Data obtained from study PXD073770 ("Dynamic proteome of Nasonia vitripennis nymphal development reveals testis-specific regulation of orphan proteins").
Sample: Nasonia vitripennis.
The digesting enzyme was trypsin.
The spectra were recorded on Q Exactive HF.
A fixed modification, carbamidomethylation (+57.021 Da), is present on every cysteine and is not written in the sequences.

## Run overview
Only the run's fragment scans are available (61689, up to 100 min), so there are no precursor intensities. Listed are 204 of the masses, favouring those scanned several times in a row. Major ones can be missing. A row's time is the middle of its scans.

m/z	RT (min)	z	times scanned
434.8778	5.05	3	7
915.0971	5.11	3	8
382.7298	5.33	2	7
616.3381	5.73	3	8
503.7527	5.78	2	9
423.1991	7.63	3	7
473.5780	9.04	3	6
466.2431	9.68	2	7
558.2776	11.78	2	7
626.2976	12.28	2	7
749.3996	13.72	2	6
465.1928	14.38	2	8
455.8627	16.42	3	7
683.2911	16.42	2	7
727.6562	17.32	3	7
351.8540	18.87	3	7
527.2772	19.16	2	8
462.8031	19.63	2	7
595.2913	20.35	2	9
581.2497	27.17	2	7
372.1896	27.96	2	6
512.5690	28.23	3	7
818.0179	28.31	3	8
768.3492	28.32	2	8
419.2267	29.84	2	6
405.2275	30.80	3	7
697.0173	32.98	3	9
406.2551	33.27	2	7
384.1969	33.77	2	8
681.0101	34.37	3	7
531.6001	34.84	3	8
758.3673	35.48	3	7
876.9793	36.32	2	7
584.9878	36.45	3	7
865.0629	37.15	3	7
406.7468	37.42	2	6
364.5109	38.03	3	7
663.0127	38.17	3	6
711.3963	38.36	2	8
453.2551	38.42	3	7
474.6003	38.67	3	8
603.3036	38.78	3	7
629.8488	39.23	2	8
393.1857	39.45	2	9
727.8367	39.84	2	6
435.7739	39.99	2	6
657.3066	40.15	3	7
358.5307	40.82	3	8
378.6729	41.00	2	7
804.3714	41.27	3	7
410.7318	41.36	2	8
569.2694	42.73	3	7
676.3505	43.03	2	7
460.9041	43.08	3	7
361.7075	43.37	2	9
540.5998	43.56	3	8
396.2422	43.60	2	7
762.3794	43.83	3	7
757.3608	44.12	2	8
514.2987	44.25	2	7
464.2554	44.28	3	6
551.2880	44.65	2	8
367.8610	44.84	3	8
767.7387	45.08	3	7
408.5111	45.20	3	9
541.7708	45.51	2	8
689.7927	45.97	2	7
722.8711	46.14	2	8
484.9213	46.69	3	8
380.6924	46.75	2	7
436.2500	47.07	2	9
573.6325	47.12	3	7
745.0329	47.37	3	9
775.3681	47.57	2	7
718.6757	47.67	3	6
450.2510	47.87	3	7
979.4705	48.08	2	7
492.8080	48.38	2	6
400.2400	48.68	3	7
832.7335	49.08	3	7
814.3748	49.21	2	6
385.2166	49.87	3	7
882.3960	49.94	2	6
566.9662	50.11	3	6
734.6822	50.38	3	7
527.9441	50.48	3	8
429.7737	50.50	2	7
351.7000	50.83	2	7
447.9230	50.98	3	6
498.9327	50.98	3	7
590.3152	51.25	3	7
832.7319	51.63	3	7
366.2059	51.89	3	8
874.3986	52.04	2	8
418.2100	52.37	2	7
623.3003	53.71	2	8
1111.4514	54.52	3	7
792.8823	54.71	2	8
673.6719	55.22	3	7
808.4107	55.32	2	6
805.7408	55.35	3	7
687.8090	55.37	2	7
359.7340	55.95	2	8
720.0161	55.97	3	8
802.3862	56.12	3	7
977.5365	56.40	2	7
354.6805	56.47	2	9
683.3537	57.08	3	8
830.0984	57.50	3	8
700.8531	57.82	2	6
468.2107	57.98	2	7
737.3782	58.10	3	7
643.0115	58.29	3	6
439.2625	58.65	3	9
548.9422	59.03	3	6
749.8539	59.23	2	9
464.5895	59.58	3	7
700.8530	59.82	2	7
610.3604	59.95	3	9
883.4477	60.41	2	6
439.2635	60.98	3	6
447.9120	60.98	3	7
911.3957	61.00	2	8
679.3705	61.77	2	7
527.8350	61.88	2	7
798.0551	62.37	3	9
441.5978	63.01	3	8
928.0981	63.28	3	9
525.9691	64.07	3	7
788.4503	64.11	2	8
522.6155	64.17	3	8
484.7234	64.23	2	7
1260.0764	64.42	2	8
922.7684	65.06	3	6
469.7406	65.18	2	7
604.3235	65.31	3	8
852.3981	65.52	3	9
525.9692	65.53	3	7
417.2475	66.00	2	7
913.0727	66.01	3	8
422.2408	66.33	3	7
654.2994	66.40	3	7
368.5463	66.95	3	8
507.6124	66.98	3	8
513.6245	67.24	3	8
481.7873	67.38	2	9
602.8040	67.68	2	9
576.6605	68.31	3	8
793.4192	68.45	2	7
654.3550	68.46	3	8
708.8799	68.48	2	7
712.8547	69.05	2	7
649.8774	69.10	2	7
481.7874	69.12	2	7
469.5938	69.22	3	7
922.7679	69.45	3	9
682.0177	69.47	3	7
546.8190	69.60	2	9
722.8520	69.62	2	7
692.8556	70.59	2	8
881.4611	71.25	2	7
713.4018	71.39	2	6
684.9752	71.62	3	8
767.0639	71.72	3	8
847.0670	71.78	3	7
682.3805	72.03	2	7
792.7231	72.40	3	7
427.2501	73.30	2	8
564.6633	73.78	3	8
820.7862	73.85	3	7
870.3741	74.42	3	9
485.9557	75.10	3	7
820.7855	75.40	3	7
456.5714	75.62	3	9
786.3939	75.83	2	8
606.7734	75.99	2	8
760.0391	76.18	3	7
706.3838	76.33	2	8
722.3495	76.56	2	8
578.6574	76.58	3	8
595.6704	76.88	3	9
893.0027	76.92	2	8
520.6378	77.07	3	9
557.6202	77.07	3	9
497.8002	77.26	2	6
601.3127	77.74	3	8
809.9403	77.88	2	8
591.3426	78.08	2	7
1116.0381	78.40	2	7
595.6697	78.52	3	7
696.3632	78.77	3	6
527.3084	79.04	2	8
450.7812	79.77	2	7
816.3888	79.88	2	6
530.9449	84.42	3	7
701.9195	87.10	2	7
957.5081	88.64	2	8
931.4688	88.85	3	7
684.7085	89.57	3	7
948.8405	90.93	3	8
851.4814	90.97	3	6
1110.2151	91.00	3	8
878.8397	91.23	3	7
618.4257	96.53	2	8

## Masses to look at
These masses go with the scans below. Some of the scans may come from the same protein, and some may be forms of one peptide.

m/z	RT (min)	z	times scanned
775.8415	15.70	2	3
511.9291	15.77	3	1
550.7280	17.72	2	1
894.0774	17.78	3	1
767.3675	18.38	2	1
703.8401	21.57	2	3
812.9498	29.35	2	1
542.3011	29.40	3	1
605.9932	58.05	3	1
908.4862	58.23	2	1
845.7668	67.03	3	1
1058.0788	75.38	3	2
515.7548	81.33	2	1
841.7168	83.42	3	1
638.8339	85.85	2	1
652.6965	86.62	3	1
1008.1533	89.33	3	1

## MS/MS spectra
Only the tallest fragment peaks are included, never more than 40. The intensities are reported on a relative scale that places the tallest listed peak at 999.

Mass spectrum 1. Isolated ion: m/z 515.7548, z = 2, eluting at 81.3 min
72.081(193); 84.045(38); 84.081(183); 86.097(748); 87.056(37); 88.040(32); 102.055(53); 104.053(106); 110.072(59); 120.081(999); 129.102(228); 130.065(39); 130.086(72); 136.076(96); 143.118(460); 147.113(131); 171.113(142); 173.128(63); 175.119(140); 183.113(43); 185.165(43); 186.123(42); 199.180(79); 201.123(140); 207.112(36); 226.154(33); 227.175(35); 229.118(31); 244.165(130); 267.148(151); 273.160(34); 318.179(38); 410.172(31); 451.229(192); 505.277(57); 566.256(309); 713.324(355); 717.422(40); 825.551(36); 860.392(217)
Fragment ions: 147.11: y1 +K | 244.17: y2 +P | 201.12: b2 +TV | 129.10: y1-H2O | 130.09: y1-NH3 | 226.15: y2-H2O | 183.11: b2-H2O | 173.13: a2 | 72.08: imm(V) | 84.05: imm(E-H2O) | 84.08: imm(K-NH3) | 86.10: imm(L/I) | 87.06: imm(N) | 88.04: imm(D) | 102.06: imm(E)
Proposed sequence: TVEDDNIPK
Confidence in the match: 55%
Source protein: Peptidase S1 domain-containing protein (100123288, A0A7M7LV54), if the peptide is right

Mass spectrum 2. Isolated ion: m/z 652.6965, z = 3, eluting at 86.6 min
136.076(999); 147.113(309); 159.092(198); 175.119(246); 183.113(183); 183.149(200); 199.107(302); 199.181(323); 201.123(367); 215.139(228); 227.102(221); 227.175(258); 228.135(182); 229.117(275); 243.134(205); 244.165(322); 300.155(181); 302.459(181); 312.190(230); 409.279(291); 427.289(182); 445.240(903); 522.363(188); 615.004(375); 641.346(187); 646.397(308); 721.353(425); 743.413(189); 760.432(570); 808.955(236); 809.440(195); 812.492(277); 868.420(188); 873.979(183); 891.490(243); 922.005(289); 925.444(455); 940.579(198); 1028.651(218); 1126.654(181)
Fragment ions: 147.11: y1 +K | 244.17: y2 +P | 812.49: y7 | 940.58: y8 +K | 1126.65: y9 +W | 808.96: y13²⁺ | 922.01: y15²⁺ +PE | 615.00: y15³⁺ | 743.41: b12²⁺ | 183.15: a2 | 312.19: a3 | 159.09: imm(W)
Proposed sequence: IPEFETLWKDLLLNPK
Confidence in the match: 90%
Source protein: SOSS complex subunit A homolog (A0A7M7T8P7)
Probably mixed in: EVLDALVEYGFFEPNSK [z=3] - 229.12: b2 | 445.24: y4 | 641.35: b6 | 721.35: y6 | 868.42: y7 | 925.44: y8

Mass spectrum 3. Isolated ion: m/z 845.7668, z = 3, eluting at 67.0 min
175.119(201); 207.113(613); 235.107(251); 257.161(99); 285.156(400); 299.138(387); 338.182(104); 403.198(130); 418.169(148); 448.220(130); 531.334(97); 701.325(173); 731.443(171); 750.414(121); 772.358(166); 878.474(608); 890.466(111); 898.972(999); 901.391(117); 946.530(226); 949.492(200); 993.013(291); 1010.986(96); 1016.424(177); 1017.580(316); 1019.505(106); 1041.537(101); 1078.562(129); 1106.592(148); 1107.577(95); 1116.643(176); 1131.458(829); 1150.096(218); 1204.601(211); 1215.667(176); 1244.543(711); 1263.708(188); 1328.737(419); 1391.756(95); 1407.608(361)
Fragment ions: none made
Proposed sequence: unidentified
Some peaks fit a peptide that may have been co-isolated: GNLYIDDEASFEYR [z=2] - 175.12: y1 | 285.16: b3 | 338.18: y2 | 448.22: b4 | 701.33: y5 | 772.36: y6 | 1131.46: y9 | 1244.54: y10 | 1407.61: y11

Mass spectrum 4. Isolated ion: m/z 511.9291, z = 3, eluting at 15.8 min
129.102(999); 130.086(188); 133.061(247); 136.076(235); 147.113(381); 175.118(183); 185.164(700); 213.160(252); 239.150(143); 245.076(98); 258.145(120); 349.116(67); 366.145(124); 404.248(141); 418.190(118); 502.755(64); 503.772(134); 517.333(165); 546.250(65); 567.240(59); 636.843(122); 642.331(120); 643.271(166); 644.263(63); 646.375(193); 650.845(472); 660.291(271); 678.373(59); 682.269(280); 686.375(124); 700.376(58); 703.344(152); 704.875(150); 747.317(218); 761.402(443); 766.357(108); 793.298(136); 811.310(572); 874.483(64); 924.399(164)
Fragment ions: 147.11: y1 +K | 404.25: y3 +KE | 517.33: y4 +I | 646.38: y5 +E | 761.40: y6 +D | 874.48: y7 +L | 703.34: y12²⁺ | 418.19: b4 | 546.25: b5 +Q | 660.29: b6 +N | 129.10: y1-H2O | 130.09: y1-NH3 | 258.15: y2-H2O | 643.27: b6-NH3
Proposed sequence: KSSDQNLDEIKEK
Confidence in the match: 99%
Source protein: Histone chaperone domain-containing protein (100679697, A0A7M7IXE8)

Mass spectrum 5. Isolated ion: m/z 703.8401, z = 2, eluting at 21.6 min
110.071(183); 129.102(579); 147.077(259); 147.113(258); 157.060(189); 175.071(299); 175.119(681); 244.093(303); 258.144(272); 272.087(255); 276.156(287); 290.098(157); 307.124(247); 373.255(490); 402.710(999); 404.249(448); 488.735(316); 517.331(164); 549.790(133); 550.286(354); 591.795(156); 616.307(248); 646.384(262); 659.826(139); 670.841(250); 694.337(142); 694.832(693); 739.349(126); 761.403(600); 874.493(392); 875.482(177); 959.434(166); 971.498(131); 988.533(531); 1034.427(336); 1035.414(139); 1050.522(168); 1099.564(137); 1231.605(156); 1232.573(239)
Fragment ions: 147.11: y1 +K | 276.16: y2 +E | 404.25: y3 +K | 517.33: y4 +I | 646.38: y5 +E | 761.40: y6 +D | 874.49: y7 +L | 988.53: y8 +N | 1231.61: y10 +DQ | 616.31: y10²⁺ | 659.83: y11²⁺ +S | 175.07: b2 +SS | 290.10: b3 +D | 129.10: y1-H2O | 258.14: y2-H2O | 971.50: y8-NH3 | 1099.56: y9-NH3 | 549.79: y9-H2O²⁺ | 550.29: y9-NH3²⁺ | 157.06: b2-H2O | 272.09: b3-H2O | 147.08: a2 | 694.34: precursor-H2O²⁺ | 694.83: precursor-NH3²⁺ | 244.09: internal DQ
Proposed sequence: SSDQNLDEIKEK as its M+1 isotope
Confidence in the match: 90%
Source protein: Histone chaperone domain-containing protein (100679697, A0A7M7IXE8)

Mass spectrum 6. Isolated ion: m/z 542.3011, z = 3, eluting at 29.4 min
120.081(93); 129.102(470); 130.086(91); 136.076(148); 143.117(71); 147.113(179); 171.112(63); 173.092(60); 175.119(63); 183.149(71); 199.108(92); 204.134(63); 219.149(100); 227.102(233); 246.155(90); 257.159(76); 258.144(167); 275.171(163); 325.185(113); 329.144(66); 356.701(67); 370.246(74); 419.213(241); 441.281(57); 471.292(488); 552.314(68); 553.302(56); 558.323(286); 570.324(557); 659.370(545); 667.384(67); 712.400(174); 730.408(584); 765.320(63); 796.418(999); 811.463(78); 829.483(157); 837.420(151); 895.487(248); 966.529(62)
Fragment ions: 147.11: y1 +K | 275.17: y2 +Q | 471.29: y4 +PV | 558.32: y5 +S | 659.37: y6 +T | 730.41: y7 +A | 829.48: y8 +V | 370.25: b3 +KLQ | 441.28: b4 +A | 570.32: b5 +E | 796.42: b7 +PE | 895.49: b8 +V | 966.53: b9 +A | 129.10: y1-H2O | 130.09: y1-NH3 | 257.16: y2-H2O | 258.14: y2-NH3 | 712.40: y7-H2O | 356.70: y7-H2O²⁺ | 811.46: y8-H2O | 552.31: b5-H2O | 553.30: b5-NH3 | 325.19: b6-H2O²⁺ | 143.12: internal VA-CO | 171.11: internal VA | 173.09: internal AT | 199.11: internal EP-CO | 227.10: internal EP | 329.14: internal QAE
Proposed sequence: KLQAEPEVATSPVQK
Confidence in the match: 99%
Source protein: Histone chaperone domain-containing protein (100679697, A0A7M7IXE8)

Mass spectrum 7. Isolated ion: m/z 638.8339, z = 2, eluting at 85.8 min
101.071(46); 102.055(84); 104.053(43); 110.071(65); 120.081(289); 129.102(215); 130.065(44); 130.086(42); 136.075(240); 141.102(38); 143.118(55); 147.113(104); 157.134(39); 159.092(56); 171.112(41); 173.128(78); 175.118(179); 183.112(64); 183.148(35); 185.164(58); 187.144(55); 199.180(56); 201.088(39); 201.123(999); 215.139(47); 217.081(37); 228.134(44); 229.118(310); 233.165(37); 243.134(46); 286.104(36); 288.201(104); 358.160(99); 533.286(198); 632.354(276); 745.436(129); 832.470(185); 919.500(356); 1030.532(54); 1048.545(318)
Fragment ions: 175.12: y1 +R | 288.20: y2 +L | 533.29: y4 +NM | 632.35: y5 +V | 745.44: y6 +L | 832.47: y7 +S | 919.50: y8 +S | 1048.55: y9 +E | 229.12: b2 +DI | 358.16: b3 +E | 1030.53: y9-H2O | 201.12: a2 | 215.14: internal IE-CO | 217.08: internal ES | 243.13: internal IE | 102.06: imm(E) | 104.05: imm(M)
Proposed sequence: DIESSLVNMLR
Confidence in the match: 99%
Source protein: Peptidase S1 domain-containing protein (100123288, A0A7M7LV54)

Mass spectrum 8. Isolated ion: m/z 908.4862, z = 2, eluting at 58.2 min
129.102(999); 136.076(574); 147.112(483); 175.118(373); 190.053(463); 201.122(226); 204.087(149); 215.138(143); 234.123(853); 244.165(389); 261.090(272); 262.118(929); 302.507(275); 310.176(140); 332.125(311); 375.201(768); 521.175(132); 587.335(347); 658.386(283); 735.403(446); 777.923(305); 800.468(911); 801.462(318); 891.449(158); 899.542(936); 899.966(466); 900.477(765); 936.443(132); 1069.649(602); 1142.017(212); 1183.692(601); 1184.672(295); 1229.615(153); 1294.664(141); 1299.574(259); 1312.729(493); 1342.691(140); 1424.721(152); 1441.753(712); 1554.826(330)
Fragment ions: 147.11: y1 +K | 587.34: y5 | 800.47: y7 +GR | 899.54: y8 +V | 1069.65: y10 +GI | 1183.69: y11 +N | 1312.73: y12 +E | 1441.75: y13 +E | 1554.83: y14 +L | 777.92: y14²⁺ | 262.12: b2 +NF | 375.20: b3 +L | 1229.62: b11 | 129.10: y1-H2O | 1424.72: y13-NH3 | 234.12: a2 | 899.97: precursor-NH3²⁺ | 215.14: internal TL
Proposed sequence: NFLEENGIVGRPTLEK
Confidence in the match: 99%
Source protein: Histone chaperone domain-containing protein (100679697, A0A7M7IXE8)

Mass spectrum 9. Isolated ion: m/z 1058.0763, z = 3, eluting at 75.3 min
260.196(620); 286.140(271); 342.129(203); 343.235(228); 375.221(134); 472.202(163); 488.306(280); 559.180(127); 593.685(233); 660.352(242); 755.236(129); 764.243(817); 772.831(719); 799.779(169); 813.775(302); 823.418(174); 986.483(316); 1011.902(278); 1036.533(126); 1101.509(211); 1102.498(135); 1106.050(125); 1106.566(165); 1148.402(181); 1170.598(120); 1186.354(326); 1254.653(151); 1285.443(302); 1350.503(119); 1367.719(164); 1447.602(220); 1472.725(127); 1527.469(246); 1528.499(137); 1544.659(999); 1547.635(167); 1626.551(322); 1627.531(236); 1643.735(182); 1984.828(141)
Fragment ions: none made
Proposed sequence: unassigned

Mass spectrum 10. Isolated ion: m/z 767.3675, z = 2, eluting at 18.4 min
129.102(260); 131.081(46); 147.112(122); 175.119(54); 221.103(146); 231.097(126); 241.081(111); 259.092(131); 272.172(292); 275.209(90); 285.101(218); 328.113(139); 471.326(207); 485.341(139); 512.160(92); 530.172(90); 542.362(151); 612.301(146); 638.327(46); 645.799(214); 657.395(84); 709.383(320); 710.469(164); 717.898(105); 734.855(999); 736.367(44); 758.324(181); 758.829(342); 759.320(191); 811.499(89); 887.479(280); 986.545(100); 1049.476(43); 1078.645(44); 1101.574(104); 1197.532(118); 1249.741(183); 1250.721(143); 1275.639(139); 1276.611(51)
Fragment ions: 147.11: y1 +K | 275.21: y2 +K | 471.33: y4 +PV | 542.36: y5 +A | 657.40: y6 +D | 887.48: y8 +ET | 986.55: y9 +V | 1101.57: y10 +D | 1275.64: y12 +SS | 638.33: y12²⁺ | 259.09: b2 +EE | 129.10: y1-H2O | 241.08: b2-H2O | 328.11: b3-H2O | 530.17: b5-H2O | 231.10: a2
Proposed sequence: EESSDVETDAPVKK
Confidence in the match: 99%
Source protein: Histone chaperone domain-containing protein (100679697, A0A7M7IXE8)

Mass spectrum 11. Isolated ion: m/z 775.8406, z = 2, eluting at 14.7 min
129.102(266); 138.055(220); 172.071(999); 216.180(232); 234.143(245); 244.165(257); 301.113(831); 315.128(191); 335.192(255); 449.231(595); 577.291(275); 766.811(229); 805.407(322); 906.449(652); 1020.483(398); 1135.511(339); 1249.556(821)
Fragment ions: 234.14: y2 +SK | 335.19: y3 +T | 449.23: y4 +N | 577.29: y5 +Q | 805.41: y7 +DL | 906.45: y8 +T | 1020.48: y9 +N | 1135.51: y10 +D | 1249.56: y11 +N | 172.07: b2 +NG | 301.11: b3 +E | 129.10: y1-H2O | 766.81: precursor-NH3²⁺
Proposed sequence: NGENDNTDLQNTSK as its M+1 isotope
Confidence in the match: 99%
Source protein: Histone chaperone domain-containing protein (100679697, A0A7M7IXE8)

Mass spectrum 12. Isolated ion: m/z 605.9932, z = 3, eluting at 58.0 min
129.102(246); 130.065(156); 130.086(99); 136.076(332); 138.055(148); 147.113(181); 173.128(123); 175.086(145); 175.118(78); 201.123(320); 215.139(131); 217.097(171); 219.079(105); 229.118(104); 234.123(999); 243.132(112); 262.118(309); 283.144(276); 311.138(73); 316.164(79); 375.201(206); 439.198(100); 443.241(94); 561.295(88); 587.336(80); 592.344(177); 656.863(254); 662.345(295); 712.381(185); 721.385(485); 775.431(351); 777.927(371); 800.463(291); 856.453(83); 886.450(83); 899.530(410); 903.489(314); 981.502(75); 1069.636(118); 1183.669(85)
Same neutral mass as scan 8, at another charge and at about the same time. Recurring here: that scan's b3, y1, y5, y7, y8, y10, y11 and y14²⁺.
Fragment ions: 147.11: y1 +K | 587.34: y5 | 800.46: y7 +GR | 899.53: y8 +V | 1069.64: y10 +GI | 1183.67: y11 +N | 592.34: y11²⁺ | 656.86: y12²⁺ +E | 721.39: y13²⁺ +E | 777.93: y14²⁺ +L | 262.12: b2 +NF | 375.20: b3 +L | 129.10: y1-H2O | 130.09: y1-NH3 | 712.38: y13-H2O²⁺ | 234.12: a2 | 215.14: internal TL | 243.13: internal LE
Proposed sequence: NFLEENGIVGRPTLEK
Confidence in the match: 99%
Source protein: Histone chaperone domain-containing protein (100679697, A0A7M7IXE8)

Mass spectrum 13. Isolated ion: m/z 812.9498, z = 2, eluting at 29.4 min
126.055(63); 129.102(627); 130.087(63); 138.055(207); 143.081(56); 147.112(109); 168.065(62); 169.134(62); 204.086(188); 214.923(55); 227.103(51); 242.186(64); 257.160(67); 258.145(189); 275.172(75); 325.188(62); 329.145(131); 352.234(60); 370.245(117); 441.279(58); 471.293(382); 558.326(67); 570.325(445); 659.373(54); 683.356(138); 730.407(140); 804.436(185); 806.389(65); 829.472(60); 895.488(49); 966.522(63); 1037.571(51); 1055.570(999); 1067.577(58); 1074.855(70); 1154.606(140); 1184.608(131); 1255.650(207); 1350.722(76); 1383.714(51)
Same neutral mass as scan 6, in a different charge state and at about the same time. Recurring here: that scan's b9, y1, y2, y4, y5, y6, y7 and y8.
Fragment ions: 147.11: y1 +K | 275.17: y2 +Q | 471.29: y4 +PV | 558.33: y5 +S | 659.37: y6 +T | 730.41: y7 +A | 829.47: y8 +V | 1055.57: y10 +PE | 1184.61: y11 +E | 1255.65: y12 +A | 1383.71: y13 +Q | 242.19: b2 +KL | 370.25: b3 +Q | 441.28: b4 +A | 570.33: b5 +E | 895.49: b8 +PEV | 966.52: b9 +A | 1067.58: b10 +T | 1154.61: b11 +S | 1350.72: b13 +PV | 129.10: y1-H2O | 130.09: y1-NH3 | 257.16: y2-H2O | 258.15: y2-NH3 | 1037.57: y10-H2O | 683.36: y13-H2O²⁺ | 352.23: b3-H2O | 804.44: precursor-NH3²⁺ | 227.10: internal EP | 325.19: internal PVQ | 329.15: internal QAE
Proposed sequence: KLQAEPEVATSPVQK
Confidence in the match: 99%
Source protein: Histone chaperone domain-containing protein (100679697, A0A7M7IXE8)

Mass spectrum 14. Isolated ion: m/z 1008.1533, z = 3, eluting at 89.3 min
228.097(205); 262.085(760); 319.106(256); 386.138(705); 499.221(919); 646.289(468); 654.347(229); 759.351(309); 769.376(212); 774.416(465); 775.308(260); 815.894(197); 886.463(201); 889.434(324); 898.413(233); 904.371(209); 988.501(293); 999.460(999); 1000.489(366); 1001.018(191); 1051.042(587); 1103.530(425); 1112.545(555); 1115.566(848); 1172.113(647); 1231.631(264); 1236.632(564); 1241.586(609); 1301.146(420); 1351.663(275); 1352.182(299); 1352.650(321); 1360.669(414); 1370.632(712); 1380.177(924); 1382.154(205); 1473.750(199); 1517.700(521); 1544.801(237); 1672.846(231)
Fragment ions: none made
Proposed sequence: no confident match

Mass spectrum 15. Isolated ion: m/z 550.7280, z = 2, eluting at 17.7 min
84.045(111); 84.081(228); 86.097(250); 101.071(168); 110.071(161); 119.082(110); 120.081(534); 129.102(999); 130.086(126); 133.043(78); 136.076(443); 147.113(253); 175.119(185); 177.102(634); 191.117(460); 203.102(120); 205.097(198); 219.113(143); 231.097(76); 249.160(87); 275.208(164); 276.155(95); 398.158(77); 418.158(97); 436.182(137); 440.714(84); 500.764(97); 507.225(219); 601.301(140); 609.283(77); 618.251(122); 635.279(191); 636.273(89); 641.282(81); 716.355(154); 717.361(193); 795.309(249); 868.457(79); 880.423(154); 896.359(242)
Fragment ions: 147.11: y1 +K | 276.16: y2 +E | 436.18: y3 +C | 507.23: y4 +A | 635.28: y5 +Q | 795.31: y6 +C | 398.16: y6²⁺ | 896.36: y7 +T | 205.10: b2 +GF | 129.10: y1-H2O | 130.09: y1-NH3 | 618.25: y5-NH3 | 177.10: a2 | 84.05: imm(E-H2O) | 84.08: imm(K-NH3) | 101.07: imm(Q) | 120.08: imm(F) | 133.04: imm(C(cam))
Proposed sequence: GFTCQACEK
Confidence in the match: 99%
Source protein: Uncharacterized protein (A0A7M7GEH8)

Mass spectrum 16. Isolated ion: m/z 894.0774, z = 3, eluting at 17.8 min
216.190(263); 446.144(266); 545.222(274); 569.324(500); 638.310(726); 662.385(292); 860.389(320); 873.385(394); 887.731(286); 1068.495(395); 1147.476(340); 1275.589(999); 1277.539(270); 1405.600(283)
Fragment ions: 1275.59: y11 | 638.31: y11²⁺ | 446.14: b4 | 545.22: b5 +V | 1147.48: b10 | 887.73: precursor-H2O³⁺
Proposed sequence: SDENVEKETDEKPEESNDKIESK as its M+1 isotope
Confidence in the match: 60%
Source protein: Histone chaperone domain-containing protein (100679697, A0A7M7IXE8), if the peptide is right

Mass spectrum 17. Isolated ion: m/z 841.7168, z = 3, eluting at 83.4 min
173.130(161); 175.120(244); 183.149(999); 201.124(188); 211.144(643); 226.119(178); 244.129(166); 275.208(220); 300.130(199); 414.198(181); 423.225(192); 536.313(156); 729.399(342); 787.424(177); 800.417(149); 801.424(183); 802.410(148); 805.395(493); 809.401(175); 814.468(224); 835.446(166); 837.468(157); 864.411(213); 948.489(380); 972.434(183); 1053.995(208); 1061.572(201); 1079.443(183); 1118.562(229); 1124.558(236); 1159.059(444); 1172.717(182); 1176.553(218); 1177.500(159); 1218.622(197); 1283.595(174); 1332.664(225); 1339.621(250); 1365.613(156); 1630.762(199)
Fragment ions: none made
Proposed sequence: no peptide assigned

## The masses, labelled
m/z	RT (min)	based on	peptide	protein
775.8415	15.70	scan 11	NGENDNTDLQNTSK as its M+1 isotope	Histone chaperone domain-containing protein (A0A7M7IXE8)
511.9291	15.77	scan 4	KSSDQNLDEIKEK	Histone chaperone domain-containing protein (A0A7M7IXE8)
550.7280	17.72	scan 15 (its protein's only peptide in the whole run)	GFTCQACEK	Uncharacterized protein (A0A7M7GEH8) (rests on one peptide)
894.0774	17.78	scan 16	SDENVEKETDEKPEESNDKIESK as its M+1 isotope (uncertain)	Histone chaperone domain-containing protein (A0A7M7IXE8), if the peptide is right
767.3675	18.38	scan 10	EESSDVETDAPVKK	Histone chaperone domain-containing protein (A0A7M7IXE8)
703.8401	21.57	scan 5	SSDQNLDEIKEK as its M+1 isotope	Histone chaperone domain-containing protein (A0A7M7IXE8)
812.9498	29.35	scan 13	KLQAEPEVATSPVQK	Histone chaperone domain-containing protein (A0A7M7IXE8)
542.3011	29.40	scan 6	KLQAEPEVATSPVQK	Histone chaperone domain-containing protein (A0A7M7IXE8)
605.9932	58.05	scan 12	NFLEENGIVGRPTLEK	Histone chaperone domain-containing protein (A0A7M7IXE8)
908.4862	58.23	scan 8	NFLEENGIVGRPTLEK	Histone chaperone domain-containing protein (A0A7M7IXE8)
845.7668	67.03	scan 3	unknown	-
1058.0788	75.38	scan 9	unknown	-
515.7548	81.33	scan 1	TVEDDNIPK (uncertain)	Peptidase S1 domain-containing protein (A0A7M7LV54), if the peptide is right
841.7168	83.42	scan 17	unknown	-
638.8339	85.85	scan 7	DIESSLVNMLR	Peptidase S1 domain-containing protein (A0A7M7LV54)
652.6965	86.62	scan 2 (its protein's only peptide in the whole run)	IPEFETLWKDLLLNPK	SOSS complex subunit A homolog (A0A7M7T8P7) (rests on one peptide)
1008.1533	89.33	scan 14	unknown	-

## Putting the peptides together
- Scans 4, 5, 6, 8, 10, 11, 12 and 13: 6 peptides of Histone chaperone domain-containing protein (100679697, A0A7M7IXE8). These scans cover residues 32-45, 78-91, 157-169, 440-455 and 492-506 of its 520 residues. Scan 16 may belong here too.